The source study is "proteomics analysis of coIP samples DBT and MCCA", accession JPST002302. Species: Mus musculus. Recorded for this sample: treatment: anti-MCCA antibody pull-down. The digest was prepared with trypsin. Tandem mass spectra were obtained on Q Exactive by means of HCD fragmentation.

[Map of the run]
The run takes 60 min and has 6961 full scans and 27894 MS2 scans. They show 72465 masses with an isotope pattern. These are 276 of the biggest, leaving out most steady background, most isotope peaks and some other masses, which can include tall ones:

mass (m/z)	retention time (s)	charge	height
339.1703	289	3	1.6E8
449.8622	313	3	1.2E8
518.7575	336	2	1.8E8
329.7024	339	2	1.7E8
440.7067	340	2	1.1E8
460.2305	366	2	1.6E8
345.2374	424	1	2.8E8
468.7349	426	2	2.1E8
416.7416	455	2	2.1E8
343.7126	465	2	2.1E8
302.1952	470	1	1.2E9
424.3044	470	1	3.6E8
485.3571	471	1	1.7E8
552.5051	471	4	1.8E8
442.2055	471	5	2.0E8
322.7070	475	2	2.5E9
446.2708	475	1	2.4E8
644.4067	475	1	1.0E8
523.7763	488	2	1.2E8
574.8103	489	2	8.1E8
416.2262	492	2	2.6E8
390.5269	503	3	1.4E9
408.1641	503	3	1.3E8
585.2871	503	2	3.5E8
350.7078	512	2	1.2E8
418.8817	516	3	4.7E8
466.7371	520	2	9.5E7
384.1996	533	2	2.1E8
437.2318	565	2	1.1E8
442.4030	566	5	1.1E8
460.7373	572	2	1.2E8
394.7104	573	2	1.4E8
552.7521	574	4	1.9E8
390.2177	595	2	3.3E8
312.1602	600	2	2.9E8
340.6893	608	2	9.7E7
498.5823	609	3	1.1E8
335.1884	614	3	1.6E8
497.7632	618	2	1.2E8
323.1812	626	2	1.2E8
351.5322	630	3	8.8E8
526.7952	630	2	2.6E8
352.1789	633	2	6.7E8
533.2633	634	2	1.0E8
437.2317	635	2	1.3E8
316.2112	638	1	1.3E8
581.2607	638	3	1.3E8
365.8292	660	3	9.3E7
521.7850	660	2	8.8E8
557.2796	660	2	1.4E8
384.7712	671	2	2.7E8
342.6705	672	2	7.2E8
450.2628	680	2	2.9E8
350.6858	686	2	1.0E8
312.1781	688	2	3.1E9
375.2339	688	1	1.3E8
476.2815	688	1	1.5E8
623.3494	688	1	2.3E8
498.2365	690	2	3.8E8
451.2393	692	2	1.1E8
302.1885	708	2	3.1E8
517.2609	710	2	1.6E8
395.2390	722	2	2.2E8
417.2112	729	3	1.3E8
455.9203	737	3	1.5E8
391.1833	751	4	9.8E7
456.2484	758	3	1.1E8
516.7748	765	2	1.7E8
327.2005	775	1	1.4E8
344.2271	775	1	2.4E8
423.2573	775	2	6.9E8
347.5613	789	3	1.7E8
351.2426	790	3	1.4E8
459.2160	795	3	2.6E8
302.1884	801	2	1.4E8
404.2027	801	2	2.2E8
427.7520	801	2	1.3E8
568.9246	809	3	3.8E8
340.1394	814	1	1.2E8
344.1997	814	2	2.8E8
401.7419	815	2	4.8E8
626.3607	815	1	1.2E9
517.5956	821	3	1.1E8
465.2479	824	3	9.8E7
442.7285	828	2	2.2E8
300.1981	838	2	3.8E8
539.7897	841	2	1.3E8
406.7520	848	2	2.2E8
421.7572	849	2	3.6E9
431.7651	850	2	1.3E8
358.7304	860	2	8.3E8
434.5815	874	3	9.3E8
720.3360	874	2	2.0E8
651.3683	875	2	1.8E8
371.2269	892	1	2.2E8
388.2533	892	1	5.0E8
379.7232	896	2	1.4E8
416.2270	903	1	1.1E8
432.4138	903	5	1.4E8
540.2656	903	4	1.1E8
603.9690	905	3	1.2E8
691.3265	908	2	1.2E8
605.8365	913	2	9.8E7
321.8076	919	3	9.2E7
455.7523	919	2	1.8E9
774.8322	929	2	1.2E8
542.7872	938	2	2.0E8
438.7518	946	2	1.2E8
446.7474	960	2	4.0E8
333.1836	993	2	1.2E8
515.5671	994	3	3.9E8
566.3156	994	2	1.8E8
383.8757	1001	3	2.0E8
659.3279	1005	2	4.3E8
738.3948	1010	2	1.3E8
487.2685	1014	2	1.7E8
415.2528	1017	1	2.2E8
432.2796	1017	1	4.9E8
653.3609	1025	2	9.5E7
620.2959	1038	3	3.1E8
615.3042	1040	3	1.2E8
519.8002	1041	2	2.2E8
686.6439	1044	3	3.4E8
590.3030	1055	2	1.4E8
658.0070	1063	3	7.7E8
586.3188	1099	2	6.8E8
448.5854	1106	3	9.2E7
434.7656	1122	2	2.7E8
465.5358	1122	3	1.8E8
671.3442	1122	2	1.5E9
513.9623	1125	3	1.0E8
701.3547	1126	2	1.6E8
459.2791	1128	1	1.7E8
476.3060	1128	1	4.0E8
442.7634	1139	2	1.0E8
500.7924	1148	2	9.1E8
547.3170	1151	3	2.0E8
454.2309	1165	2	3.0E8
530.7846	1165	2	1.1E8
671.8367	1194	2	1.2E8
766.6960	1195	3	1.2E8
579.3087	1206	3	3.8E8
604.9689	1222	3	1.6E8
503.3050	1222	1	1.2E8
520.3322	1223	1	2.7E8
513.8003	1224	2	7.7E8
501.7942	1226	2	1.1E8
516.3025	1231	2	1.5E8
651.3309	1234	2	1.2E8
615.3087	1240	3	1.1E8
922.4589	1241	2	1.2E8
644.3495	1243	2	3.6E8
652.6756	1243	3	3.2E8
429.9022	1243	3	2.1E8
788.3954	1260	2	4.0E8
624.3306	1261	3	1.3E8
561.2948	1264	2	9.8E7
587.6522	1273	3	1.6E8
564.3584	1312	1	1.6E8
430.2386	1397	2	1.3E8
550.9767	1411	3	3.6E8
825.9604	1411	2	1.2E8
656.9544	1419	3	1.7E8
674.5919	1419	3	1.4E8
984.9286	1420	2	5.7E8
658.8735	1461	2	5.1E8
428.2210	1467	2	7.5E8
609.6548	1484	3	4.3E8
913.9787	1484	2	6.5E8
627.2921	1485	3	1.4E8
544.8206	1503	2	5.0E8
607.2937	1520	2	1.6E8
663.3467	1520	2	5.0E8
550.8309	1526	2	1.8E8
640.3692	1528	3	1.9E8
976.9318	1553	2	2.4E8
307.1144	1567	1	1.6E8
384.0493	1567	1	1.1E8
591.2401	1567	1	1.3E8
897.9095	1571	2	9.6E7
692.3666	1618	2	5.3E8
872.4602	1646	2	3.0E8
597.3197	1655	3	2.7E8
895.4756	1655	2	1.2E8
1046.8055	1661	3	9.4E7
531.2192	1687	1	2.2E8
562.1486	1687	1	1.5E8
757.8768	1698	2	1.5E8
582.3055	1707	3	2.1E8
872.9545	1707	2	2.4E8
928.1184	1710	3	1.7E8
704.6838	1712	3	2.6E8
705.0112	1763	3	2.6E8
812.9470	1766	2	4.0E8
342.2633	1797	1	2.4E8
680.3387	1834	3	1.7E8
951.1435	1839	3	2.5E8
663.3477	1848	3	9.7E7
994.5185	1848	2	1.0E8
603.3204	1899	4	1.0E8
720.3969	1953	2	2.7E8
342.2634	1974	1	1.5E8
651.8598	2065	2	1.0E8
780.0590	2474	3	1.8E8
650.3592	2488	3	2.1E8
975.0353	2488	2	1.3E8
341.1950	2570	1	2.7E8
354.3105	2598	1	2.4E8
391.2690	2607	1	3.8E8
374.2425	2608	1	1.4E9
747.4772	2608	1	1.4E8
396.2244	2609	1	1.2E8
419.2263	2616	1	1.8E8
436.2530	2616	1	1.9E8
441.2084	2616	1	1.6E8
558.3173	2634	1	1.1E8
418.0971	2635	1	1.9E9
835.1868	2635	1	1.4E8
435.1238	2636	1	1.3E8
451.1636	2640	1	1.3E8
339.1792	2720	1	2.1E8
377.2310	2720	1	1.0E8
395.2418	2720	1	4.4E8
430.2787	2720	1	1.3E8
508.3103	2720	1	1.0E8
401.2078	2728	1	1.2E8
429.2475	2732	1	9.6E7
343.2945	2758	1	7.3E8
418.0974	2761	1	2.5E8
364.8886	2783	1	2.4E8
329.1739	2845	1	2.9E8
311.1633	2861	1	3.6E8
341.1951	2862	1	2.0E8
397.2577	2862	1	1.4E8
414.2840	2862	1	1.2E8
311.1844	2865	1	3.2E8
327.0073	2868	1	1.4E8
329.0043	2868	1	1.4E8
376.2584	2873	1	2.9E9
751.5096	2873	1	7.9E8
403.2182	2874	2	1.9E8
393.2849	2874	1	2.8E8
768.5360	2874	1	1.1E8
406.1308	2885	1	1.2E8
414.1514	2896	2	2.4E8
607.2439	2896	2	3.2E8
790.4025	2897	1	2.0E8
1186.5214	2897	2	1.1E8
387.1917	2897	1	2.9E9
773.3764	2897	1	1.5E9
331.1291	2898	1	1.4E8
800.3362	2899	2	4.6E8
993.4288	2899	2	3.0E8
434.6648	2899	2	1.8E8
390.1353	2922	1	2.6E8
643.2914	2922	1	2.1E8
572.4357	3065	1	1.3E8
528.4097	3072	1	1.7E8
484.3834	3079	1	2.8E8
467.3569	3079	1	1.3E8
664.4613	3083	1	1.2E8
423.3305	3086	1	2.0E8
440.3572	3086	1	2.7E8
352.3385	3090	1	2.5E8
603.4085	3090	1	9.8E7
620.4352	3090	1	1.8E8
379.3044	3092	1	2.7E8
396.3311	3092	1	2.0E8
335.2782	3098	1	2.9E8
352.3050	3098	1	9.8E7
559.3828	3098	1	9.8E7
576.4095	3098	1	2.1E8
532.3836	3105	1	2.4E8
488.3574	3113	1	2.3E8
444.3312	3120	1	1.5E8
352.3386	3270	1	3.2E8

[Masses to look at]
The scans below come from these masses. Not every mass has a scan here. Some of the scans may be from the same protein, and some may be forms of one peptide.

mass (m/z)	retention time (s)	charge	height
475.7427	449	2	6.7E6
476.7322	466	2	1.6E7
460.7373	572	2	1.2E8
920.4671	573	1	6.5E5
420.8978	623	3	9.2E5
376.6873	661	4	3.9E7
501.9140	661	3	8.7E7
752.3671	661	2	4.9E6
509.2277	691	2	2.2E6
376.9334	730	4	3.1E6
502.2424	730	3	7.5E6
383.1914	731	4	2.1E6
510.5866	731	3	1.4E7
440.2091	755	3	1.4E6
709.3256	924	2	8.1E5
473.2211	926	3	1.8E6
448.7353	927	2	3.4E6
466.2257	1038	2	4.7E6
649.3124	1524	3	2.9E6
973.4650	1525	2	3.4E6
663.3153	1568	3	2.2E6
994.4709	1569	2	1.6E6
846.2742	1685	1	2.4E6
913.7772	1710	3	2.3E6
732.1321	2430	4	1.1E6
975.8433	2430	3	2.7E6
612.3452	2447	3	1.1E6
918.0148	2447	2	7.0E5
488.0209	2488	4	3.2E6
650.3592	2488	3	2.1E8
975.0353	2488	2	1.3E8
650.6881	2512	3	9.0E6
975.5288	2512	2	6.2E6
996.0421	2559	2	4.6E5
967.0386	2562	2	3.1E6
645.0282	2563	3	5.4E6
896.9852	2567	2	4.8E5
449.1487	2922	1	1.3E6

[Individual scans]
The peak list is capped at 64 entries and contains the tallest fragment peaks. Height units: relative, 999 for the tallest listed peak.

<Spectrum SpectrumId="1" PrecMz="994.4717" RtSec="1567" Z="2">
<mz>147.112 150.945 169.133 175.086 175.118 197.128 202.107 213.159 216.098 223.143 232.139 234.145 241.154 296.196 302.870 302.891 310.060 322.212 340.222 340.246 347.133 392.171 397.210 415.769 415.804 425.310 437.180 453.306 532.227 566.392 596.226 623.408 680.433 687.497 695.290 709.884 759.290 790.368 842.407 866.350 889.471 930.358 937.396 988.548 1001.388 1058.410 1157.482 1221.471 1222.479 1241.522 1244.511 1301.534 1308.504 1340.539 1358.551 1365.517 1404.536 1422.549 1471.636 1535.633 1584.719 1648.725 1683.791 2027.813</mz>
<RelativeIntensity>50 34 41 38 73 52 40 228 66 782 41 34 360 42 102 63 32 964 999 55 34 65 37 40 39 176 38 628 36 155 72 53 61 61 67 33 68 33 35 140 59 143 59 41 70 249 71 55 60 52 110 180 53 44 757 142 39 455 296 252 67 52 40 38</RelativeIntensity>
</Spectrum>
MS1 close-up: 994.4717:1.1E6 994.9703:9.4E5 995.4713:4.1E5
Peptide matches:
1. (+26.02)-ITVIIGGSYGAGNYGM(+15.99)C(+57.02)GR (confidence 0.90)
Assigned peaks: 340.22 is b3, 322.21 is b3-H2O, 223.14 is b2-H2O, 1358.55 is y14-CH4SO, 453.31 is b4, 1422.55 is y14, 241.15 is b2, 1471.64 is y15-CH4SO, 1535.63 is y15, 1058.41 is y10, 213.16 is a2, 1301.53 is y13-CH4SO, 425.31 is a4, 566.39 is b5, 930.36 is y8, 1365.52 is y13, 866.35 is y8-CH4SO, 1244.51 is y12-CH4SO, 175.12 is y1, 596.23 is y5, 1157.48 is y11-CH4SO, 1001.39 is y9, 759.29 is y6, 695.29 is y6-CH4SO, 1584.72 is y16-CH4SO, 392.17 is y3, 680.43 is b7, 1222.48 is y11 iso1, 937.40 is y9-CH4SO, 1221.47 is y11, 1308.50 is y12, 623.41 is b6, 1648.73 is y16, 232.14 is y2, 1683.79 is y17-CH4SO, 1404.54 is y14-H2O, 532.23 is y5-CH4SO

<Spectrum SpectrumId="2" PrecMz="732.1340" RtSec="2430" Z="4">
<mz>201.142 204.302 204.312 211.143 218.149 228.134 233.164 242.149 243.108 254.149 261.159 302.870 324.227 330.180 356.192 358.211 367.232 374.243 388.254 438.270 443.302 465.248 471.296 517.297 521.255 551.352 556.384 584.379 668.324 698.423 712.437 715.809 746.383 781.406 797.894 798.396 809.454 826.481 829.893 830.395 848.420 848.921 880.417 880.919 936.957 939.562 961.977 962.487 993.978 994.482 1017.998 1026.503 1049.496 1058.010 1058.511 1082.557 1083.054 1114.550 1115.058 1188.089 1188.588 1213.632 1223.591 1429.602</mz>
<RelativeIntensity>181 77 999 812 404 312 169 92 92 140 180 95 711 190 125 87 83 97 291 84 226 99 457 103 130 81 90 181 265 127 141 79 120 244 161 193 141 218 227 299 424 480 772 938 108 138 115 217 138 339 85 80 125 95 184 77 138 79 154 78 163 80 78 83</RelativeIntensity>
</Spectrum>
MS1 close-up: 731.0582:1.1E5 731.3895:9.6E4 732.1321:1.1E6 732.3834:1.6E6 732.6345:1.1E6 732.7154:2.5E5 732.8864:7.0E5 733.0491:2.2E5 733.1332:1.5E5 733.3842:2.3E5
Peptide matches:
1. NIPLLFLQNITGFM(+15.99)VGRDYEAEGIAK (confidence 0.90)
Assigned peaks: 880.92 is y16^2 iso1, 880.42 is y16^2, 324.23 is internal IPL, 848.92 is y16-CH4SO^2 iso1, 471.30 is internal PLLF, 848.42 is y16-CH4SO^2, 218.15 is y2, 228.13 is b2, 830.40 is y15^2 iso1, 388.25 is y4, 829.89 is y15^2, 962.49 is y18-CH4SO^2 iso1, 798.40 is y15-CH4SO^2 iso1, 1058.51 is y19^2 iso1, 584.38 is internal PLLFL, 1188.59 is y21^2 iso1, 797.89 is y15-CH4SO^2, 1115.06 is y20^2 iso1, 712.44 is internal PLLFLQ, 993.98 is y18^2, 1083.05 is y20-CH4SO^2 iso1, 939.56 is b8, 698.42 is b6, 1049.50 is y19-NH3^2, 356.19 is internal LQN, 961.98 is y18-CH4SO^2, 936.96 is y17^2, 517.30 is y5, 374.24 is internal LLF, 1058.01 is y19^2, 242.15 is internal GIA, 438.27 is b4, 551.35 is b5, 1114.55 is y20^2, 1188.09 is y21^2, 1082.56 is y20-CH4SO^2

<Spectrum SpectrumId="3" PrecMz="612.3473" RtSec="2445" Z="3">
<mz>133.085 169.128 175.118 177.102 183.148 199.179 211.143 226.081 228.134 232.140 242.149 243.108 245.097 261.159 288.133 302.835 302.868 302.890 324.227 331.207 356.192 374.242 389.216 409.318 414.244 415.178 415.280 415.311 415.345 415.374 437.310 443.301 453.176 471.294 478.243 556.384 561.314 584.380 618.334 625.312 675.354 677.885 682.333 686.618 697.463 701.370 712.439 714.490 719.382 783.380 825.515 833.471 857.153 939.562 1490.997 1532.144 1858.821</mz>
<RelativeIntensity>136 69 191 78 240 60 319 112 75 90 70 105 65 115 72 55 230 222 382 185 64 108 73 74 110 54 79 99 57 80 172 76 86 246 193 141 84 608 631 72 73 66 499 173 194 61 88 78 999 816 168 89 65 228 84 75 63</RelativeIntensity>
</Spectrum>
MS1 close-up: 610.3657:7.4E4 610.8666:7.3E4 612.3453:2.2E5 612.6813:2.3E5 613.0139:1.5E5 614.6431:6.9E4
Peptide matches:
1. IPLLFLQNITGFM(+15.99)VGR (confidence 0.98)
Assigned peaks: 719.38 is y7-CH4SO, 783.38 is y7, 618.33 is y6-CH4SO, 584.38 is b5, 682.33 is y6, 324.23 is b3, 211.14 is b2, 471.29 is internal PLLF, 183.15 is a2, 939.56 is b8, 697.46 is b6, 478.24 is y4, 175.12 is y1, 331.21 is y3, 437.31 is b4, 825.52 is b7, 556.38 is a5, 261.16 is internal LF, 414.24 is y4-CH4SO, 374.24 is internal LLF, 243.11 is internal QN, 232.14 is y2, 712.44 is internal PLLFLQ, 453.18 is internal TGFM(+15.99), 561.31 is y5-CH4SO, 228.13 is internal NI, 409.32 is a4, 389.22 is internal FLQ, 625.31 is y5, 242.15 is internal LQ, 356.19 is internal LQN

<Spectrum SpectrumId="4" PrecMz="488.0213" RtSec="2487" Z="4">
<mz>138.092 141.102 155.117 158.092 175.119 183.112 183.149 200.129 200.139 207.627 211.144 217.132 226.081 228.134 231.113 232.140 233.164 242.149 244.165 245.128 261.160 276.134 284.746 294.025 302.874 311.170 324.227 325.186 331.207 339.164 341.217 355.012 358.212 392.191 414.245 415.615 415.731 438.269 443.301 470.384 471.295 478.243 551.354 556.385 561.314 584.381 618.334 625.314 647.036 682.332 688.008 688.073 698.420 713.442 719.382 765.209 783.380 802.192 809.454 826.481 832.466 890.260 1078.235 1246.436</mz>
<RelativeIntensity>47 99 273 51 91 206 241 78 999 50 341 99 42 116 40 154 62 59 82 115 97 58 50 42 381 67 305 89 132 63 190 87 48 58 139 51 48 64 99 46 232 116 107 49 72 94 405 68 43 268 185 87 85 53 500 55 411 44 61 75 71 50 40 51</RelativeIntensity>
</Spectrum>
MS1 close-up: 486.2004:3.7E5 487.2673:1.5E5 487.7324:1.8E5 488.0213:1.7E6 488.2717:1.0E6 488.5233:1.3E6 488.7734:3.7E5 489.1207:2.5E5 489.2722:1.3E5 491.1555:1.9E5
Relative to scan 3, the neutral mass is about 114.04 Da heavier. The peaks in common include that scan's y1, y2, y3, y4, y5, y6 and y7. Moved by the same mass: that scan's b2 to 325.19 (b3 here), b3 to 438.27 (b4 here), b4 to 551.35 (b5 here), b5 to 698.42 (b6 here).
Peptide matches:
1. NIPLLFLQNITGFM(+15.99)VGR (confidence 0.98)
Assigned peaks: 200.14 is a2, 719.38 is y7-CH4SO, 783.38 is y7, 618.33 is y6-CH4SO, 324.23 is internal IPL, 682.33 is y6, 471.30 is internal PLLF, 232.14 is y2, 414.25 is y4-CH4SO, 331.21 is y3, 228.13 is b2, 478.24 is y4, 551.35 is b5, 584.38 is internal PLLFL, 175.12 is y1, 325.19 is b3, 698.42 is b6, 561.31 is y5-CH4SO, 832.47 is y8-CH4SO, 625.31 is y5, 438.27 is b4, 392.19 is y7^2, 158.09 is y1-NH3, 231.11 is y4-NH3^2

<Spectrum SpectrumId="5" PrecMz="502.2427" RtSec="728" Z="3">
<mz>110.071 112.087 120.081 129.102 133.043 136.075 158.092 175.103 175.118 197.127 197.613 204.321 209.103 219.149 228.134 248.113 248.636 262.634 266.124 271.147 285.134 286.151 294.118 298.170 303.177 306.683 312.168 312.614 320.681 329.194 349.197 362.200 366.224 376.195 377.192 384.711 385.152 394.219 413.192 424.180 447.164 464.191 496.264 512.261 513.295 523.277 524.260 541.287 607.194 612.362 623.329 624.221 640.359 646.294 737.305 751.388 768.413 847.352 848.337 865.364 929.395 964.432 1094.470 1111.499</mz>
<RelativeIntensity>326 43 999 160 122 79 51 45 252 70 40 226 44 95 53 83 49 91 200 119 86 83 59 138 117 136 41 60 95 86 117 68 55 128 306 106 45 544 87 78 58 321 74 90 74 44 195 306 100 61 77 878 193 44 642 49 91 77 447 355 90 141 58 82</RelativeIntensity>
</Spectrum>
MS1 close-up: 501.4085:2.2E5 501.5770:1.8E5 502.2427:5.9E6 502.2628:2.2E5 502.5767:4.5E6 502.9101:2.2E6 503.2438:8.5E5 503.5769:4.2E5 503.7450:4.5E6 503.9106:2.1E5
Peptide matches:
1. KGAHFVQLC(+57.02)C(+57.02)Q(+0.98)R (confidence 0.99)
Assigned peaks: 120.08 is b3-H2O^2, 624.22 is y4, 737.31 is y5, 394.22 is b4, 848.34 is y6-NH3, 865.36 is y6, 110.07 is imm. H, 464.19 is y3, 541.29 is b5, 377.19 is b4-NH3, 175.12 is y1, 266.12 is internal GAH, 524.26 is b5-NH3, 640.36 is b6, 964.43 is y7, 376.20 is b7-NH3^2, 133.04 is imm. C(cam), 271.15 is b5^2, 384.71 is b7^2, 607.19 is y4-NH3, 320.68 is b6^2, 768.41 is b7, 262.63 is b5-NH3^2, 512.26 is b9-H2O^2, 413.19 is internal GAHF, 285.13 is internal HF, 286.15 is y2-H2O, 1111.50 is y8, 623.33 is b6-NH3, 513.30 is a5, 612.36 is a6, 312.61 is y4^2, 1094.47 is y8-NH3, 447.16 is y3-NH3, 366.22 is a4, 228.13 is internal VQ, 158.09 is y1-NH3, 751.39 is b7-NH3, 523.28 is b5-H2O, 209.10 is internal AH, 112.09 is imm. R-NH3, 312.17 is b6-NH3^2, 197.61 is b4^2

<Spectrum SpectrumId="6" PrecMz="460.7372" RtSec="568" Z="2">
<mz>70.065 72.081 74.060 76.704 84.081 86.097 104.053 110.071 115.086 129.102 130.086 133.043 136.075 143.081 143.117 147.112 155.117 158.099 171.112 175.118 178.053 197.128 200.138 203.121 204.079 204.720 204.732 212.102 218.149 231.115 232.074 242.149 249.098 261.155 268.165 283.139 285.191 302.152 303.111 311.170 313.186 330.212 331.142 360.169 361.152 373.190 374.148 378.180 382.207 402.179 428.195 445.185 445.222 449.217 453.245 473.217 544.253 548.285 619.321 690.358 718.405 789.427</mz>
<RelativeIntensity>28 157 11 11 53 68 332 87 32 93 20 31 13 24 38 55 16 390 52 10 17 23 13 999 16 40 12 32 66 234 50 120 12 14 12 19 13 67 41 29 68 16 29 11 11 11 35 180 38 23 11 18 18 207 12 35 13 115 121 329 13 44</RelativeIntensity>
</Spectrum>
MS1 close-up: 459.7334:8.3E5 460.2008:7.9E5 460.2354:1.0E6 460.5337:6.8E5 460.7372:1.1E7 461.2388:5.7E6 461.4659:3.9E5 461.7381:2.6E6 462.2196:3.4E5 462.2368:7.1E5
Peptide matches:
1. MVAAVAC(+57.02)AK (confidence 0.99)
Assigned peaks: 203.12 is a2, 104.05 is imm. M, 690.36 is y7, 231.12 is b2, 449.22 is y4, 378.18 is y3, 72.08 is imm. V, 619.32 is y6, 242.15 is internal VAA, 548.29 is y5, 129.10 is y1-H2O, 313.19 is internal AAVA, 302.15 is b3, 218.15 is y2, 147.11 is y1, 84.08 is imm. K-NH3, 171.11 is internal VA, 232.07 is internal AC(+57.02), 789.43 is y8, 303.11 is internal AC(+57.02)A, 143.12 is internal VA-CO, 115.09 is internal AA-CO, 133.04 is imm. C(cam), 331.14 is internal VAC(+57.02), 143.08 is internal AA, 402.18 is internal AVAC(+57.02), 130.09 is y1-NH3, 204.08 is internal AC(+57.02)-CO, 200.14 is y2-H2O, 361.15 is y3-NH3, 360.17 is y3-H2O, 373.19 is b4

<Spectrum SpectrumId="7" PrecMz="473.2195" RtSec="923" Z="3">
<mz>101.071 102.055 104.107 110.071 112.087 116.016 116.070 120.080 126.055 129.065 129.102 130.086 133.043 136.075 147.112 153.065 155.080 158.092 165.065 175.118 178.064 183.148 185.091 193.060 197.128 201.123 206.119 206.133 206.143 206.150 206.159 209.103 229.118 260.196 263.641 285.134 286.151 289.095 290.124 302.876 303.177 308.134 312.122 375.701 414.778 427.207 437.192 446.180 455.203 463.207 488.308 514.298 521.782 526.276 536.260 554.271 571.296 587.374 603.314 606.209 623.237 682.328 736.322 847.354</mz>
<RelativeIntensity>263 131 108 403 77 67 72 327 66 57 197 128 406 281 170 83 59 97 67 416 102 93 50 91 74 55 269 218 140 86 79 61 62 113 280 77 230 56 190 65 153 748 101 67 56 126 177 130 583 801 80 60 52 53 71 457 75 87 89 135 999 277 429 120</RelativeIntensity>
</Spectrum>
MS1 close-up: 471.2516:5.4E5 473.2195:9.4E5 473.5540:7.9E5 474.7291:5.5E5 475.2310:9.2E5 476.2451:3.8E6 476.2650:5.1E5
Peptide matches:
1. (+42.01)-GAHFVQLC(+57.02)C(+57.02)QR (confidence 0.85)
Assigned peaks: 623.24 is y4, 463.21 is y3, 308.13 is b3, 455.20 is b4, 554.27 is b5, 736.32 is y5, 175.12 is y1, 133.04 is imm. C(cam), 110.07 is imm. H, 120.08 is imm. F, 682.33 is b6, 101.07 is imm. Q, 286.15 is y2-NH3, 290.12 is b3-H2O, 437.19 is b4-H2O, 303.18 is y2, 606.21 is y4-NH3, 446.18 is y3-NH3, 427.21 is a4, 847.35 is y6-NH3, 312.12 is y4^2, 158.09 is y1-NH3, 153.07 is b2-H2O, 285.13 is internal HF, 112.09 is imm. R-NH3, 536.26 is b5-H2O, 209.10 is internal AH, 289.10 is internal C(+57.02)Q, 526.28 is a5

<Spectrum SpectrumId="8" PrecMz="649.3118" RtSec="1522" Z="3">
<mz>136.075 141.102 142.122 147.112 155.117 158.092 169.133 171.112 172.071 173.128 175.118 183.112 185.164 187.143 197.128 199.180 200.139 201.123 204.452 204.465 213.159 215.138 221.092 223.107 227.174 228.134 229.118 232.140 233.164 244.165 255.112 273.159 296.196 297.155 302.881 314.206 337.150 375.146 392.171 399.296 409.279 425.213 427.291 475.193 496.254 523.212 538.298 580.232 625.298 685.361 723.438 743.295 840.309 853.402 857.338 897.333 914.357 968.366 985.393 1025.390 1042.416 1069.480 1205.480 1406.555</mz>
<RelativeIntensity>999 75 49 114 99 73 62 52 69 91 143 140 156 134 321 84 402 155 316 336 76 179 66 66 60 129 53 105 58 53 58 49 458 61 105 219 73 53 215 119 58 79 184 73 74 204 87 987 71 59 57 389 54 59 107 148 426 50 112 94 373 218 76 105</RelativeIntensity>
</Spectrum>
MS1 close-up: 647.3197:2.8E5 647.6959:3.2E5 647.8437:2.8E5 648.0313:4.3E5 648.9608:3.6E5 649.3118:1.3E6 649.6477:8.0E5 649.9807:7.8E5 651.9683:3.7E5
Against scan 1, the neutral mass is about 42.02 Da lighter. Recurring here: that scan's y1, y2 and y3.
Peptide matches:
1. ITVIIGGSYGAGNYGMC(+57.02)GR (confidence 0.99)
Assigned peaks: 136.08 is imm. Y, 580.23 is y5, 296.20 is b3-H2O, 914.36 is y8, 743.30 is y6, 1042.42 is y10, 197.13 is b2-H2O, 314.21 is b3, 392.17 is y3, 523.21 is y4, 427.29 is b4, 215.14 is b2, 185.16 is internal VI-CO, 201.12 is internal TV, 897.33 is y8-NH3, 175.12 is y1, 183.11 is internal TV-H2O, 187.14 is a2, 228.13 is internal IGG, 399.30 is a4, 985.39 is y9, 857.34 is y7, 232.14 is y2, 1406.56 is y14, 1025.39 is y10-NH3, 173.13 is internal TV-CO, 199.18 is internal II-CO, 213.16 is internal VI, 1205.48 is y11, 158.09 is y1-NH3, 172.07 is internal GN, 221.09 is internal YG, 227.17 is internal II, 409.28 is b4-H2O, 723.44 is b8-H2O, 840.31 is y7-NH3, 375.15 is y3-NH3, 171.11 is internal IG, 968.37 is y9-NH3

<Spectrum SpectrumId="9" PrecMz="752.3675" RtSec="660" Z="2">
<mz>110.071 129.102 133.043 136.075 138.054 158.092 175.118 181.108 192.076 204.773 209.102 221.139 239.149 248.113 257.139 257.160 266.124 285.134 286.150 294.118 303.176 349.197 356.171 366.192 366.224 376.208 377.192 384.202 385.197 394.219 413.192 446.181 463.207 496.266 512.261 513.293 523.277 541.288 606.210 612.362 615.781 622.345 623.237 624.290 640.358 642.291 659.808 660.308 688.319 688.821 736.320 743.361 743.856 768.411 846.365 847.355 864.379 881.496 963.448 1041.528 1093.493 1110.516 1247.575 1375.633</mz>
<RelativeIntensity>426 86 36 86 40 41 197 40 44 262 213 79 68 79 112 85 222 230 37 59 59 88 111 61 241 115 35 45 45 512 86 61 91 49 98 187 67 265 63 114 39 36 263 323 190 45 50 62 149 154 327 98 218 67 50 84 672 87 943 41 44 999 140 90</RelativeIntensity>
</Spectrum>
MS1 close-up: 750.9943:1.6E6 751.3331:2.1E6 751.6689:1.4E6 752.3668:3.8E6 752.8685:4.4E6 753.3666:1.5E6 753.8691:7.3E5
Relative to scan 5, this peptide measures about 0.99 Da lighter. The peaks in common include scan 5's b4, b5, b6, b7 and y1. Shifted by that mass: that scan's y3 to 463.21, y4 to 623.24, y5 to 736.32, y6 to 864.38, y7 to 963.45.
Peptide matches:
1. KGAHFVQLC(+57.02)C(+57.02)QR (confidence 0.99)
Assigned peaks: 1110.52 is y8, 963.45 is y7, 864.38 is y6, 394.22 is b4, 110.07 is imm. H, 736.32 is y5, 624.29 is y9^2, 541.29 is b5, 623.24 is y4, 366.22 is a4, 285.13 is internal HF, 266.12 is internal GAH, 743.86 is precursor-NH3^2, 209.10 is internal AH, 175.12 is y1, 640.36 is b6, 513.29 is a5, 688.82 is y11^2 iso1, 688.32 is y11^2, 1247.58 is y9, 376.21 is b4-H2O, 612.36 is a6, 257.14 is internal HF-CO, 356.17 is internal AHF, 743.36 is precursor-H2O^2, 512.26 is b9-H2O^2, 463.21 is y3, 1375.63 is y11, 881.50 is b8, 413.19 is internal GAHF, 257.16 is b3, 847.36 is y6-NH3, 239.15 is b3-H2O, 768.41 is b7, 523.28 is b5-H2O, 606.21 is y4-NH3, 660.31 is y10^2 iso1, 446.18 is y3-NH3, 303.18 is y2, 659.81 is y10^2, 384.20 is internal HFV, 1093.49 is y8-NH3, 158.09 is y1-NH3, 1041.53 is b9, 181.11 is internal AH-CO, 615.78 is y9-NH3^2, 286.15 is y2-NH3, 133.04 is imm. C(cam), 622.35 is b6-H2O, 377.19 is b4-NH3

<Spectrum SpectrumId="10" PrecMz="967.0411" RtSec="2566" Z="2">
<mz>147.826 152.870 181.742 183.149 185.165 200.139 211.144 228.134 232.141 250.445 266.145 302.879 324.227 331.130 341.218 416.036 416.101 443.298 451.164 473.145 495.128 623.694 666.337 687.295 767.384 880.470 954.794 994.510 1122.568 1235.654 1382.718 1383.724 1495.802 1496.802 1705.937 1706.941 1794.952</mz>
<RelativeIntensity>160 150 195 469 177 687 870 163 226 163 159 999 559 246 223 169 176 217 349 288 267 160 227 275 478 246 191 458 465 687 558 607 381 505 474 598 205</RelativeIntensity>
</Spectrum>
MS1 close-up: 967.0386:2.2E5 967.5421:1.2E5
Relative to scan 4, the neutral mass is about 15.99 Da lighter. Recurring here: scan 4's b2 and y2. Shifted by that mass: scan 4's y6 to 666.34, y7 to 767.38.
Peptide matches:
1. NIPLLFLQNITGFMVGR (confidence 0.99)
Assigned peaks: 200.14 is a2, 1235.65 is y11, 1383.72 is y12 iso1, 1706.94 is y15 iso1, 324.23 is internal IPL, 1382.72 is y12, 1496.80 is y13 iso1, 767.38 is y7, 1705.94 is y15, 1122.57 is y10, 994.51 is y9, 1495.80 is y13, 880.47 is y8, 666.34 is y6, 232.14 is y2, 228.13 is b2

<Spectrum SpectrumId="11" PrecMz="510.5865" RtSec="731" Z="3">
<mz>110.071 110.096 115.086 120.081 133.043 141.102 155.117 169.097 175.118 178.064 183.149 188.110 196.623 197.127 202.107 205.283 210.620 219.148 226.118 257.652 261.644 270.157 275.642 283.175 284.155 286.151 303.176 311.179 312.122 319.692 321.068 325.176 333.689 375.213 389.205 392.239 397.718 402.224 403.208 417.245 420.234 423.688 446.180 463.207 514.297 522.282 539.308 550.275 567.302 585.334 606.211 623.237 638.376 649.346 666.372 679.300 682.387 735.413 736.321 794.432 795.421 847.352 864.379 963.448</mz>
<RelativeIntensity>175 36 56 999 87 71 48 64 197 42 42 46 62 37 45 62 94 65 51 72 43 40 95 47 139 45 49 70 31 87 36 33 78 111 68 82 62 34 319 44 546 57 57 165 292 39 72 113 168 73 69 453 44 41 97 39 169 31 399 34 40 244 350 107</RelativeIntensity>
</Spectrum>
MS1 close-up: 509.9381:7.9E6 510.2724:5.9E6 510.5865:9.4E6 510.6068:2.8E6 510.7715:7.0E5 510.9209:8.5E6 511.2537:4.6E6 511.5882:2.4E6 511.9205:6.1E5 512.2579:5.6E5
Compared with scan 9, the neutral mass is about 26.02 Da heavier. The peaks in common include that scan's y1, y2, y3, y4, y5, y6 and y7. Moved by the same mass: that scan's b3 to 283.18, b4 to 420.23, b5 to 567.30, b6 to 666.37, b7 to 794.43.
Peptide matches:
1. (+26.02)-KGAHFVQLC(+57.02)C(+57.02)QR (confidence 0.90)
Assigned peaks: 120.08 is imm. F, 420.23 is b4, 623.24 is y4, 736.32 is y5, 864.38 is y6, 403.21 is b4-NH3, 847.35 is y6-NH3, 175.12 is y1, 110.07 is imm. H, 567.30 is b5, 463.21 is y3, 284.16 is b5^2, 550.28 is b5-NH3, 963.45 is y7, 666.37 is b6, 275.64 is b5-NH3^2, 210.62 is b4^2, 133.04 is imm. C(cam), 392.24 is a4, 333.69 is b6^2, 539.31 is a5, 606.21 is y4-NH3, 389.21 is b7-NH3^2, 397.72 is b7^2, 446.18 is y3-NH3, 303.18 is y2, 155.12 is b1, 283.18 is b3, 286.15 is y2-NH3, 202.11 is b4-NH3^2, 638.38 is a6, 649.35 is b6-NH3, 321.07 is internal C(+57.02)C(+57.02), 402.22 is b4-H2O, 794.43 is b7, 325.18 is b6-NH3^2, 312.12 is y4^2

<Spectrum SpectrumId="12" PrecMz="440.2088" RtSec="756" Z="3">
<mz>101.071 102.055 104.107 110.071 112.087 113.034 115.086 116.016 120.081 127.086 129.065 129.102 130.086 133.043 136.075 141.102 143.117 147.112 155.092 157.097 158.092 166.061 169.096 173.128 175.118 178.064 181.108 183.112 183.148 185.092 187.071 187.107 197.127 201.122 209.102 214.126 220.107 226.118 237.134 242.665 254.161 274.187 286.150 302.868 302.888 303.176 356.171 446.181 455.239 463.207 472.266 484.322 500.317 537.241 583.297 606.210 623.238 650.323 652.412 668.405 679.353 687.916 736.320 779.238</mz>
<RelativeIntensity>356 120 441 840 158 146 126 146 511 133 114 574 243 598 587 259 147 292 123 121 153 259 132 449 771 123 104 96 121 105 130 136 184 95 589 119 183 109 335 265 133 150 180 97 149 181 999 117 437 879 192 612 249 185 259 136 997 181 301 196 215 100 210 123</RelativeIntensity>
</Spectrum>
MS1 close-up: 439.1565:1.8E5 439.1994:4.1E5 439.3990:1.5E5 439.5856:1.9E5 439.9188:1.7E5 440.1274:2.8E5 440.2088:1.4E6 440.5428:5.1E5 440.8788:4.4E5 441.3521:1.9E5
Against scan 9, this peptide measures about 185.12 Da lighter. Recurring here: scan 9's y1, y2, y3, y4 and y5. Moved by the same mass: that scan's b4 to 209.10 (b2 here), b5 to 356.17 (b3 here), b6 to 455.24 (b4 here), b7 to 583.30 (b5 here).
Peptide matches:
1. AHFVQLC(+57.02)C(+57.02)QR (confidence 0.99)
Assigned peaks: 356.17 is b3, 623.24 is y4, 463.21 is y3, 110.07 is imm. H, 175.12 is y1, 133.04 is imm. C(cam), 209.10 is b2, 120.08 is imm. F, 455.24 is b4, 101.07 is imm. Q, 583.30 is b5, 679.35 is b6-NH3, 736.32 is y5, 303.18 is y2, 286.15 is y2-NH3, 112.09 is imm. R-NH3, 158.09 is y1-NH3, 606.21 is y4-NH3, 446.18 is y3-NH3, 181.11 is a2

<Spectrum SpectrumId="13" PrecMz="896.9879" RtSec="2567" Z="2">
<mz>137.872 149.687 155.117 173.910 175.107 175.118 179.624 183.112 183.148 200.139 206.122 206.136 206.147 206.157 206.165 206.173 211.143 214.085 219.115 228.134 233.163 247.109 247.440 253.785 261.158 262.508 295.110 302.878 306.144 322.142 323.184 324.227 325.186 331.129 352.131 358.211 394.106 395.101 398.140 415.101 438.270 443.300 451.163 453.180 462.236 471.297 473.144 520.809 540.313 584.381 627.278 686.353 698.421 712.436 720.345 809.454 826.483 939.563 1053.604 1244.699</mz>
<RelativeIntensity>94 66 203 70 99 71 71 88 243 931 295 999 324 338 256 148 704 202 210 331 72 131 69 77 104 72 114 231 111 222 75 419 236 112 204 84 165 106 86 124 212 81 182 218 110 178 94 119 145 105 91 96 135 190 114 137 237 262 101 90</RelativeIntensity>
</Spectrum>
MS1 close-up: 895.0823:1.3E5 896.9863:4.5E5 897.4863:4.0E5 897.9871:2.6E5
Against scan 4, this peptide measures about 156.09 Da lighter. The peaks in common include that scan's b2, b3, b4 and b6. Shifted by that mass: scan 4's y3 to 175.11 (y2 here), y4 to 322.14 (y3 here), y7 to 627.28 (y6 here).
Peptide matches:
1. NIPLLFLQNITGFM(+15.99)VG (confidence 0.98)
Assigned peaks: 200.14 is a2, 324.23 is internal IPL, 228.13 is b2, 939.56 is b8, 325.19 is b3, 322.14 is y3, 453.18 is internal TGFM(+15.99), 438.27 is b4, 352.13 is internal GFM(+15.99), 712.44 is internal PLLFLQ, 471.30 is internal PLLF, 698.42 is b6, 306.14 is internal TGF, 462.24 is y5-CH4SO, 584.38 is internal PLLFL, 1053.60 is b9, 175.11 is y2, 627.28 is y6

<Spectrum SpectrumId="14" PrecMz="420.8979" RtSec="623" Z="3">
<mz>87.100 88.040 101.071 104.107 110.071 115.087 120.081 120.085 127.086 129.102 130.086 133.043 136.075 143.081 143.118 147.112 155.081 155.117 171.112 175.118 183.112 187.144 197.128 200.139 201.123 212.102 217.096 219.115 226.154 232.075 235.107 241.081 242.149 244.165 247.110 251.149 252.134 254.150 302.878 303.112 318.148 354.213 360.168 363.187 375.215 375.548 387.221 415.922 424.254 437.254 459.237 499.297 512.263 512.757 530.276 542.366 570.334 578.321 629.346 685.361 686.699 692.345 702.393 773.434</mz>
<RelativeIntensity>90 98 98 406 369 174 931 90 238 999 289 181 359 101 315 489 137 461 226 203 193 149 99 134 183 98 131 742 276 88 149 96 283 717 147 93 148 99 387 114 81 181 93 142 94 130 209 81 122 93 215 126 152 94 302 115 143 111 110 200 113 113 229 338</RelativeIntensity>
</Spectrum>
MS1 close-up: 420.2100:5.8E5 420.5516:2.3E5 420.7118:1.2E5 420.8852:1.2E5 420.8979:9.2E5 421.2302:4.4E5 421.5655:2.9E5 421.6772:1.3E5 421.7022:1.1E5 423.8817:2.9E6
Peptide matches:
1. M(+15.99)VAAVAC(+57.02)AKVPK (confidence 0.99)
Assigned peaks: 129.10 is y1-H2O, 219.12 is a2, 244.17 is y2, 147.11 is y1, 773.43 is y7, 130.09 is y1-NH3, 242.15 is internal VAA, 226.15 is y2-H2O, 702.39 is y6, 459.24 is internal C(+57.02)AKV, 387.22 is y7^2, 685.36 is y6-NH3, 183.11 is b2-CH4SO, 133.04 is imm. C(cam), 247.11 is b2, 424.25 is b5-CH4SO, 542.37 is y5, 303.11 is internal AC(+57.02)A, 254.15 is b3-CH4SO, 360.17 is internal C(+57.02)AK, 318.15 is b3

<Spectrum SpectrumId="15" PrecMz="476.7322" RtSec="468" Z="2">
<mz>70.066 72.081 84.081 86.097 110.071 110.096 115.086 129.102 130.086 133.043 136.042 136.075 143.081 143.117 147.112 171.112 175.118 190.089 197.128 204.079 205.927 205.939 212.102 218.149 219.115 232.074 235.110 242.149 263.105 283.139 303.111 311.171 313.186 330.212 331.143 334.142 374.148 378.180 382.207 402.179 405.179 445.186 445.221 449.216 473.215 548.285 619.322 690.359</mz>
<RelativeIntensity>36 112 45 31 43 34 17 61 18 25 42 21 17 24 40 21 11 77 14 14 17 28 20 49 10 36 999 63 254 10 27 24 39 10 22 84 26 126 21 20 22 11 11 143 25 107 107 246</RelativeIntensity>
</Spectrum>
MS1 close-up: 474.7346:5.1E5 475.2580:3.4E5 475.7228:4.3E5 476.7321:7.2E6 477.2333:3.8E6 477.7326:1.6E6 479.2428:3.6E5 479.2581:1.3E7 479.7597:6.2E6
Compared with scan 6, the neutral mass is about 31.99 Da heavier. The peaks in common include scan 6's y1, y2, y3, y4, y5, y6 and y7. Shifted by that mass: that scan's b2 to 263.11, b3 to 334.14, b4 to 405.18.
Peptide matches:
1. M(+31.99)VAAVAC(+57.02)AK (confidence 0.85)
Assigned peaks: 235.11 is a2, 263.11 is b2, 690.36 is y7, 449.22 is y4, 378.18 is y3, 72.08 is imm. V, 619.32 is y6, 548.29 is y5, 334.14 is b3, 242.15 is internal VAA, 129.10 is y1-H2O, 218.15 is y2, 84.08 is imm. K-NH3, 136.04 is a1, 147.11 is y1, 313.19 is internal AAVA, 232.07 is internal AC(+57.02), 303.11 is internal AC(+57.02)A, 133.04 is imm. C(cam), 143.12 is internal VA-CO, 331.14 is internal VAC(+57.02), 405.18 is b4, 171.11 is internal VA, 402.18 is internal AVAC(+57.02), 130.09 is y1-NH3, 115.09 is internal AA-CO, 143.08 is internal AA, 204.08 is internal AC(+57.02)-CO

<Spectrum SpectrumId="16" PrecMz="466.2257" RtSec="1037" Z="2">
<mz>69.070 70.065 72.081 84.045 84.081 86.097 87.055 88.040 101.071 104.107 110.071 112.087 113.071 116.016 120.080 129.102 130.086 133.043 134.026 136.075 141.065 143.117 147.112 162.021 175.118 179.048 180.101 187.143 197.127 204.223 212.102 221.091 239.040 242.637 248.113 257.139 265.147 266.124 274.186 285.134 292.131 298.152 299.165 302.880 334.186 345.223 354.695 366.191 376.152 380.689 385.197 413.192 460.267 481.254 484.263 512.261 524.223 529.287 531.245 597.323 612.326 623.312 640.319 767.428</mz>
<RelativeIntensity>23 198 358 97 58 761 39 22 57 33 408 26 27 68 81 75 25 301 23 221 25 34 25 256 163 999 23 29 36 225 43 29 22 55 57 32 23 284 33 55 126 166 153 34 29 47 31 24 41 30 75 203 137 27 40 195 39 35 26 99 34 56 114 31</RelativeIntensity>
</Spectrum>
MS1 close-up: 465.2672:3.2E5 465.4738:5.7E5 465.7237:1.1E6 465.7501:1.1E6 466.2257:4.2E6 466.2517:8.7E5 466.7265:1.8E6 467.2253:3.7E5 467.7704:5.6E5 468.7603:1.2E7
Peptide matches:
1. GAHFVQLC(+57.02) (confidence 0.95)
Assigned peaks: 179.05 is y1, 86.10 is imm. L/I, 110.07 is imm. H, 72.08 is imm. V, 133.04 is imm. C(cam), 266.12 is b3, 413.19 is b4, 512.26 is b5, 292.13 is y2, 640.32 is b6, 84.05 is imm. Q-NH3, 120.08 is imm. F, 385.20 is a4, 248.11 is b3-H2O, 101.07 is a2, 285.13 is internal HF, 484.26 is a5, 612.33 is a6, 257.14 is internal HF-CO

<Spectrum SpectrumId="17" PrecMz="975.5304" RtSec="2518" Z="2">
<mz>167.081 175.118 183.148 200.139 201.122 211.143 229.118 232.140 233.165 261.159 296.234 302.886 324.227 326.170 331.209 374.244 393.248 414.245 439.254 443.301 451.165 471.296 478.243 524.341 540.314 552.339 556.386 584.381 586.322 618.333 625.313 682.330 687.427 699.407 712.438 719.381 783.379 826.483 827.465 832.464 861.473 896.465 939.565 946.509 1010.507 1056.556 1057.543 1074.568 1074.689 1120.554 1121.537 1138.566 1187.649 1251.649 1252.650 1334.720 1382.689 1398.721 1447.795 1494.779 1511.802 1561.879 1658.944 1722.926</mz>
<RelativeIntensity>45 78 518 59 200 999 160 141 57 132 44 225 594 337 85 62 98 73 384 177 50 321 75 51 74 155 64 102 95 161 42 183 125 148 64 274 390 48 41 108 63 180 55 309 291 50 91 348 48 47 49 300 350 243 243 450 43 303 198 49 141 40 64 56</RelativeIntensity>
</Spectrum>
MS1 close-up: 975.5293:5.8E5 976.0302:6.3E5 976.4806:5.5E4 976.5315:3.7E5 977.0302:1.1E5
Against scan 4, this peptide measures about 0.99 Da heavier. Shared peaks include scan 4's y1, y2, y3, y4, y5, y6 and y7. Moved by the same mass: that scan's b2 to 229.12, b3 to 326.17, b4 to 439.25, b5 to 552.34, b6 to 699.41.
Peptide matches:
1. N(+0.98)IPLLFLQNITGFM(+15.99)VGR (confidence 0.98)
Assigned peaks: 324.23 is internal IPL, 1334.72 is y12-CH4SO, 783.38 is y7, 439.25 is b4, 1187.65 is y11-CH4SO, 1074.57 is y10-CH4SO, 326.17 is b3, 471.30 is internal PLLF, 946.51 is y9-CH4SO, 1398.72 is y12, 1138.57 is y10, 1010.51 is y9, 719.38 is y7-CH4SO, 1252.65 is y11 iso1, 1251.65 is y11, 201.12 is a2, 1447.80 is y13-CH4SO, 682.33 is y6, 896.47 is y8, 618.33 is y6-CH4SO, 229.12 is b2, 552.34 is b5, 699.41 is b6, 1511.80 is y13, 232.14 is y2, 832.46 is y8-CH4SO, 584.38 is internal PLLFL, 331.21 is y3, 175.12 is y1, 478.24 is y4, 414.25 is y4-CH4SO, 712.44 is internal PLLFLQ, 861.47 is y15^2, 374.24 is internal LLF, 524.34 is a5, 1121.54 is y10-NH3, 1494.78 is y13-NH3, 1120.55 is y10-H2O, 625.31 is y5

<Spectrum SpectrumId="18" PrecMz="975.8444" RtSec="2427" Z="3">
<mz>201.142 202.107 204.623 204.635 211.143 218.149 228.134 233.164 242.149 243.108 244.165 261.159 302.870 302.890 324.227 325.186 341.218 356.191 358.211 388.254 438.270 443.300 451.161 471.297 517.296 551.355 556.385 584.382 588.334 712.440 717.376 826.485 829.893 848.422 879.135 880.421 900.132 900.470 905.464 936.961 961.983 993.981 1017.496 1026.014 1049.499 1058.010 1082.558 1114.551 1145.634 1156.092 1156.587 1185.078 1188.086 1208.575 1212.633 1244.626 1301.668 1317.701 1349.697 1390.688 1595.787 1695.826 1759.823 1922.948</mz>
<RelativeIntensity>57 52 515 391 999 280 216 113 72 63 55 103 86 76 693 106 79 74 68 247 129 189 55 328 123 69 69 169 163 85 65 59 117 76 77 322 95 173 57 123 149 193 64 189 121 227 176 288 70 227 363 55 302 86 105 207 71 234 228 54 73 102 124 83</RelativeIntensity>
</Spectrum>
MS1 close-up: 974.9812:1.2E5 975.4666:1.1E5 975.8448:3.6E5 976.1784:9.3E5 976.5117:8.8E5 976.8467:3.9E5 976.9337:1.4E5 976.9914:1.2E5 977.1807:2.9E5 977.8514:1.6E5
Same neutral mass as scan 2, at another charge and at about the same time. Recurring here: that scan's y5, y15^2, y16^2, y17^2, y18^2, y19^2, y20^2 and y21^2.
Peptide matches:
1. NIPLLFLQNITGFM(+15.99)VGRDYEAEGIAK (confidence 0.99)
Assigned peaks: 324.23 is internal IPL, 1156.59 is y21-CH4SO^2 iso1, 471.30 is internal PLLF, 880.42 is y16^2, 1188.09 is y21^2, 1114.55 is y20^2, 218.15 is y2, 388.25 is y4, 1317.70 is y24-CH4SO^2, 1349.70 is y24^2, 1058.01 is y19^2, 1156.09 is y21-CH4SO^2, 228.13 is b2, 1244.63 is y22^2, 993.98 is y18^2, 1026.01 is y19-CH4SO^2, 1082.56 is y20-CH4SO^2, 900.47 is y24^3 iso1, 584.38 is internal PLLFL, 588.33 is y6, 961.98 is y18-CH4SO^2, 438.27 is b4, 1759.82 is y16, 517.30 is y5, 936.96 is y17^2, 1049.50 is y19-NH3^2, 829.89 is y15^2, 325.19 is b3, 1212.63 is y22-CH4SO^2, 1695.83 is y16-CH4SO, 900.13 is y24^3, 712.44 is internal PLLFLQ, 1922.95 is y18-CH4SO, 848.42 is y16-CH4SO^2, 356.19 is internal LQN, 242.15 is internal GIA, 551.36 is b5, 717.38 is y7, 1390.69 is y13-CH4SO

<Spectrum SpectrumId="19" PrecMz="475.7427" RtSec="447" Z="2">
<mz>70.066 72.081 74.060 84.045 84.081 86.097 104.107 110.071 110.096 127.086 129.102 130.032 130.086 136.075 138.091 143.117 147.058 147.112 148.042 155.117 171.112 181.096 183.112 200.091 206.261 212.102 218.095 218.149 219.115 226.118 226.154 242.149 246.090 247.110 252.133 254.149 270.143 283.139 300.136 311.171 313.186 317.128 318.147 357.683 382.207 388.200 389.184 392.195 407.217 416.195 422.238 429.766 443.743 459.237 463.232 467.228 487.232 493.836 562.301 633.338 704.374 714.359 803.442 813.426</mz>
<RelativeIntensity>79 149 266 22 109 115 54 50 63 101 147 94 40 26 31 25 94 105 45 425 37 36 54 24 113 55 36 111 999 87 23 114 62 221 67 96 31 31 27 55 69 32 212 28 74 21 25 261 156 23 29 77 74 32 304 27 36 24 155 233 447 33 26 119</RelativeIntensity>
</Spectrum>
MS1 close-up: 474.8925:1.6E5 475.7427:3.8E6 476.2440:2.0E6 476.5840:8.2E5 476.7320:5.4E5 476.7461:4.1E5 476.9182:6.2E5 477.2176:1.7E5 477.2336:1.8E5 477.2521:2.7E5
Compared with scan 14, this peptide measures about 310.20 Da lighter. Shared peaks include scan 14's b2, b3 and y1. Shifted by that mass: scan 14's y6 to 392.20 (y3 here), y7 to 463.23 (y4 here).
Peptide matches:
1. M(+15.99)VAAVAC(+71.04)AK (confidence 0.90)
Assigned peaks: 219.12 is a2, 704.37 is y7, 463.23 is y4, 392.20 is y3, 633.34 is y6, 247.11 is b2, 318.15 is b3, 562.30 is y5, 72.08 is imm. V, 129.10 is y1-H2O, 242.15 is internal VAA, 218.15 is y2, 84.08 is imm. K-NH3, 147.11 is y1, 254.15 is b3-CH4SO, 443.74 is precursor-CH4SO^2, 313.19 is internal AAVA, 246.09 is internal AC(+71.04), 183.11 is b2-CH4SO, 130.09 is y1-NH3, 171.11 is internal VA, 218.10 is internal AC(+71.04)-CO, 317.13 is internal AC(+71.04)A, 467.23 is precursor-NH3^2, 300.14 is b3-H2O, 803.44 is y8, 143.12 is internal VA-CO, 389.18 is b4, 416.20 is internal AVAC(+71.04)

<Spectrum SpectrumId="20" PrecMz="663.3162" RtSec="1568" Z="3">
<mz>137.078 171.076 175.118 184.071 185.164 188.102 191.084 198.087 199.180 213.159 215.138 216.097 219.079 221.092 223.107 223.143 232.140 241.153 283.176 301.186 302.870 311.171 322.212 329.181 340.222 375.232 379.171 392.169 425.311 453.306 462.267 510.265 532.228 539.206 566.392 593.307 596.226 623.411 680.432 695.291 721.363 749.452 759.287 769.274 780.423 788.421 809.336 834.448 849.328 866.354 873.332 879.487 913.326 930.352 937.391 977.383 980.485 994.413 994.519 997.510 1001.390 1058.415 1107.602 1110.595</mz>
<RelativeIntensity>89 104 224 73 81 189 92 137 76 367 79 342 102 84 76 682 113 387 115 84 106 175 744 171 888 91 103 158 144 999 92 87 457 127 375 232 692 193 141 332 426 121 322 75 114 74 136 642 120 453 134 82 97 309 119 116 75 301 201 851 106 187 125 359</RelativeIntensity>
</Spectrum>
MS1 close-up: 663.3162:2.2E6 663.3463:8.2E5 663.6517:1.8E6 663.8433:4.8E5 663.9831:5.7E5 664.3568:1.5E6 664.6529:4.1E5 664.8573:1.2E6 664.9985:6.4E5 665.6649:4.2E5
The same neutral mass as scan 1, at another charge and at about the same time. Shared peaks include that scan's y1, y2, y3, y5, y6, y8, y9 and y10.
Peptide matches:
1. (+26.02)-ITVIIGGSYGAGNYGM(+15.99)C(+57.02)GR (confidence 0.90)
Assigned peaks: 453.31 is b4, 340.22 is b3, 322.21 is b3-H2O, 596.23 is y5, 223.14 is b2-H2O, 532.23 is y5-CH4SO, 866.35 is y8-CH4SO, 241.15 is b2, 566.39 is b5, 213.16 is a2, 695.29 is y6-CH4SO, 759.29 is y6, 930.35 is y8, 994.41 is y10-CH4SO, 175.12 is y1, 623.41 is b6, 1058.42 is y10, 392.17 is y3, 425.31 is a4, 680.43 is b7, 809.34 is y7-CH4SO, 873.33 is y7, 539.21 is y4, 749.45 is b8-H2O, 937.39 is y9-CH4SO, 232.14 is y2, 1001.39 is y9, 913.33 is y8-NH3, 221.09 is internal YG

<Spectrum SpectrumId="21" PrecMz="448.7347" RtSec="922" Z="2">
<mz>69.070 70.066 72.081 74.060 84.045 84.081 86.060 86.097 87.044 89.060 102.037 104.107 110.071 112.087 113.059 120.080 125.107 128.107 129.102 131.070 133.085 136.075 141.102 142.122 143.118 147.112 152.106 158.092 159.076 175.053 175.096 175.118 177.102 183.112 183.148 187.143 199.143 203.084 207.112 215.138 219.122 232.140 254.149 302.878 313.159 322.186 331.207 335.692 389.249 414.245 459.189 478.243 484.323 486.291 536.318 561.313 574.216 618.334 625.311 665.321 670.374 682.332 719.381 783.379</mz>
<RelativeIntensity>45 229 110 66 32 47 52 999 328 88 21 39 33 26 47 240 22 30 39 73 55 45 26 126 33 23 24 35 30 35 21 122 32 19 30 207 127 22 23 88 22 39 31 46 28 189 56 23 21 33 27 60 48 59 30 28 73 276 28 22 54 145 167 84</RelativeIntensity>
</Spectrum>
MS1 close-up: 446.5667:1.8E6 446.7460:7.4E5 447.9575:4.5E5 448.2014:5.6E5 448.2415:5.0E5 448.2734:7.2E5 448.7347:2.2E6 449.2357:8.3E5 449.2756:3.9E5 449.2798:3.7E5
Against scan 3, the neutral mass is about 938.57 Da lighter. The peaks in common include scan 3's y1, y2, y3, y4, y5, y6 and y7.
Peptide matches:
1. ITGFM(+15.99)VGR (confidence 0.99)
Assigned peaks: 86.10 is imm. L/I, 618.33 is y6-CH4SO, 120.08 is imm. F, 187.14 is a2, 719.38 is y7-CH4SO, 682.33 is y6, 175.12 is y1, 72.08 is imm. V, 215.14 is b2, 783.38 is y7, 74.06 is imm. T, 478.24 is y4, 331.21 is y3, 232.14 is y2, 158.09 is y1-NH3, 414.25 is y4-CH4SO, 254.15 is b3-H2O, 159.08 is internal TG, 313.16 is y5^2, 561.31 is y5-CH4SO, 625.31 is y5, 112.09 is imm. R-NH3

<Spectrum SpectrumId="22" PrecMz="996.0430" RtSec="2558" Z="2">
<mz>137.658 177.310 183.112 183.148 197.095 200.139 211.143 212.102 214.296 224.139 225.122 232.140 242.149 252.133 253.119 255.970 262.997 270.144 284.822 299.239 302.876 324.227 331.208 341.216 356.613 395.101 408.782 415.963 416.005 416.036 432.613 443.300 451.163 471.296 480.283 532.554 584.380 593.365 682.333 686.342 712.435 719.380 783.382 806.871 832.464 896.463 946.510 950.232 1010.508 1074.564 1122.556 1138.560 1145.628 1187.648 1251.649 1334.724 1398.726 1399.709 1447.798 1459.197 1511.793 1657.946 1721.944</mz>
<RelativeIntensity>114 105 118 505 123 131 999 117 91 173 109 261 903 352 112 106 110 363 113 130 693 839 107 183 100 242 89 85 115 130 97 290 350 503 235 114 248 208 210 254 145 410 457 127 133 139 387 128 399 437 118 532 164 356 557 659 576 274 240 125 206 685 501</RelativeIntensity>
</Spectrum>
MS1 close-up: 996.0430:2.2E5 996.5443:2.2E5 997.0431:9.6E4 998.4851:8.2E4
Against scan 4, the neutral mass is about 42.02 Da heavier. Shared peaks include that scan's y2, y3, y6 and y7. Moved by the same mass: that scan's b2 to 270.14, b4 to 480.28, b5 to 593.37.
Peptide matches:
1. (+42.01)-NIPLLFLQNITGFM(+15.99)VGR (confidence 0.80)
Assigned peaks: 242.15 is a2, 324.23 is internal IPL, 1657.95 is y15-CH4SO, 1334.72 is y12-CH4SO, 1398.73 is y12, 1251.65 is y11, 1138.56 is y10, 471.30 is internal PLLF, 1721.94 is y15, 783.38 is y7, 1074.56 is y10-CH4SO, 719.38 is y7-CH4SO, 1010.51 is y9, 946.51 is y9-CH4SO, 270.14 is b2, 1187.65 is y11-CH4SO, 252.13 is b2-H2O, 232.14 is y2, 584.38 is internal PLLFL, 1447.80 is y13-CH4SO, 480.28 is b4, 682.33 is y6, 593.37 is b5, 1511.79 is y13, 712.44 is internal PLLFLQ, 896.46 is y8, 832.46 is y8-CH4SO, 253.12 is b2-NH3, 331.21 is y3

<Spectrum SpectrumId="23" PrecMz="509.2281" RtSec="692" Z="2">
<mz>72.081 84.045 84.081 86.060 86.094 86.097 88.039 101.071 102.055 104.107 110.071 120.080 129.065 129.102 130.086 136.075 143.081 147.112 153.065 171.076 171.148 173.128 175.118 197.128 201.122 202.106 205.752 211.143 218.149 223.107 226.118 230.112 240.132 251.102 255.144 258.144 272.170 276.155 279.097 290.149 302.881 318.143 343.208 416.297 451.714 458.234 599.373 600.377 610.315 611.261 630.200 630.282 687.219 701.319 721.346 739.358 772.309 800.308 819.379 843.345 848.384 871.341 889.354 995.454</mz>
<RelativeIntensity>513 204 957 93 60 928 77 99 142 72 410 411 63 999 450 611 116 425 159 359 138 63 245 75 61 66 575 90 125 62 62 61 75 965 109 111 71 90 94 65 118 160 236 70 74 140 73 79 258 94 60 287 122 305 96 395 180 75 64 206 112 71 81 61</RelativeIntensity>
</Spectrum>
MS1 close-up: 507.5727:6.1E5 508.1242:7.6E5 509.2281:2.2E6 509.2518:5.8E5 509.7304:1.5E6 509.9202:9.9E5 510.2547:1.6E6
Peptide matches:
1. DYEAEGIAK with a sodium ion in place of a proton (+21.982 Da) (unlocalised) (confidence 0.90)
Assigned peaks: 129.10 is y1-H2O, 251.10 is a2, 84.08 is imm. K-NH3, 86.10 is imm. L/I, 136.08 is imm. Y, 130.09 is y1-NH3, 147.11 is y1, 739.36 is y7, 610.32 is y6, 843.35 is a8, 84.05 is imm. E-H2O, 772.31 is a7, 102.06 is imm. E, 218.15 is y2, 687.22 is b6, 721.35 is y7-H2O, 279.10 is b2, 88.04 is a1, 800.31 is b7, 451.71 is y8^2, 871.34 is b8, 201.12 is y2-NH3, 630.20 is b5

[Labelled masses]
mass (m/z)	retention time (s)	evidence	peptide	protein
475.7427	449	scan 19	M(+15.99)VAAVAC(+71.04)AK	Mccc2
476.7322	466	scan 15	M(+31.99)VAAVAC(+57.02)AK	Mccc2
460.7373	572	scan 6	MVAAVAC(+57.02)AK	Mccc2
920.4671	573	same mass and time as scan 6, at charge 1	MVAAVAC(+57.02)AK	Mccc2
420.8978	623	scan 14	M(+15.99)VAAVAC(+57.02)AKVPK	Mccc2
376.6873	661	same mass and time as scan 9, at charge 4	KGAHFVQLC(+57.02)C(+57.02)QR	Mccc2
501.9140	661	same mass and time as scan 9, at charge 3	KGAHFVQLC(+57.02)C(+57.02)QR	Mccc2
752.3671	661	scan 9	KGAHFVQLC(+57.02)C(+57.02)QR	Mccc2
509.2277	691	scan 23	DYEAEGIAK and a sodium ion in place of a proton (+21.982 Da), position not fixed by the fragments	Mccc2
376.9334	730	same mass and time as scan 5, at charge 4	KGAHFVQLC(+57.02)C(+57.02)Q(+0.98)R	Mccc2
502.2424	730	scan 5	KGAHFVQLC(+57.02)C(+57.02)Q(+0.98)R	Mccc2
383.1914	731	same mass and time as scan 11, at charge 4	(+26.02)-KGAHFVQLC(+57.02)C(+57.02)QR	Mccc2
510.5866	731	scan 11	(+26.02)-KGAHFVQLC(+57.02)C(+57.02)QR	Mccc2
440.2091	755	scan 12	AHFVQLC(+57.02)C(+57.02)QR	Mccc2
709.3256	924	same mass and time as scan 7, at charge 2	(+42.01)-GAHFVQLC(+57.02)C(+57.02)QR	Mccc2
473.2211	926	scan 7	(+42.01)-GAHFVQLC(+57.02)C(+57.02)QR	Mccc2
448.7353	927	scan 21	ITGFM(+15.99)VGR	Mccc2
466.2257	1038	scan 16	GAHFVQLC(+57.02)	Mccc2
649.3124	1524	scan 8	ITVIIGGSYGAGNYGMC(+57.02)GR	Mccc2
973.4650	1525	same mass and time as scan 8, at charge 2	ITVIIGGSYGAGNYGMC(+57.02)GR	Mccc2
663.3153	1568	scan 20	(+26.02)-ITVIIGGSYGAGNYGM(+15.99)C(+57.02)GR	Mccc2
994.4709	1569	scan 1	(+26.02)-ITVIIGGSYGAGNYGM(+15.99)C(+57.02)GR	Mccc2
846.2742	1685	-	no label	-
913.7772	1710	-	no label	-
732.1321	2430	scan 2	NIPLLFLQNITGFM(+15.99)VGRDYEAEGIAK	Mccc2
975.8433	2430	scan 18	NIPLLFLQNITGFM(+15.99)VGRDYEAEGIAK	Mccc2
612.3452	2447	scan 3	IPLLFLQNITGFM(+15.99)VGR	Mccc2
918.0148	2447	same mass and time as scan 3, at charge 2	IPLLFLQNITGFM(+15.99)VGR	Mccc2
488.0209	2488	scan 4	NIPLLFLQNITGFM(+15.99)VGR	Mccc2
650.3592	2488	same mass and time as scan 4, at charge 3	NIPLLFLQNITGFM(+15.99)VGR	Mccc2
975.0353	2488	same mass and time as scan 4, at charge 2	NIPLLFLQNITGFM(+15.99)VGR	Mccc2
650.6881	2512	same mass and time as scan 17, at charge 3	N(+0.98)IPLLFLQNITGFM(+15.99)VGR	Mccc2
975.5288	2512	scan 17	N(+0.98)IPLLFLQNITGFM(+15.99)VGR	Mccc2
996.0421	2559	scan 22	(+42.01)-NIPLLFLQNITGFM(+15.99)VGR (uncertain)	Mccc2, if the peptide is right
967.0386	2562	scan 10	NIPLLFLQNITGFMVGR	Mccc2
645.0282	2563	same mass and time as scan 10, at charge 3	NIPLLFLQNITGFMVGR	Mccc2
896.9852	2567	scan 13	NIPLLFLQNITGFM(+15.99)VG	Mccc2
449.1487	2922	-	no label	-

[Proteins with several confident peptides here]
- Scans 1, 2, 3, 4, 5, 6, 7, 8, 9, 10, 11, 12, 13, 14, 15, 16, 17, 18, 19, 20, 21 and 23: 13 peptides of Methylcrotonoyl-CoA carboxylase beta chain, mitochondrial (Mccc2, Q3ULD5). These scans cover residues 383-420 and 425-455 of its 563 residues. Scan 22 may belong here too.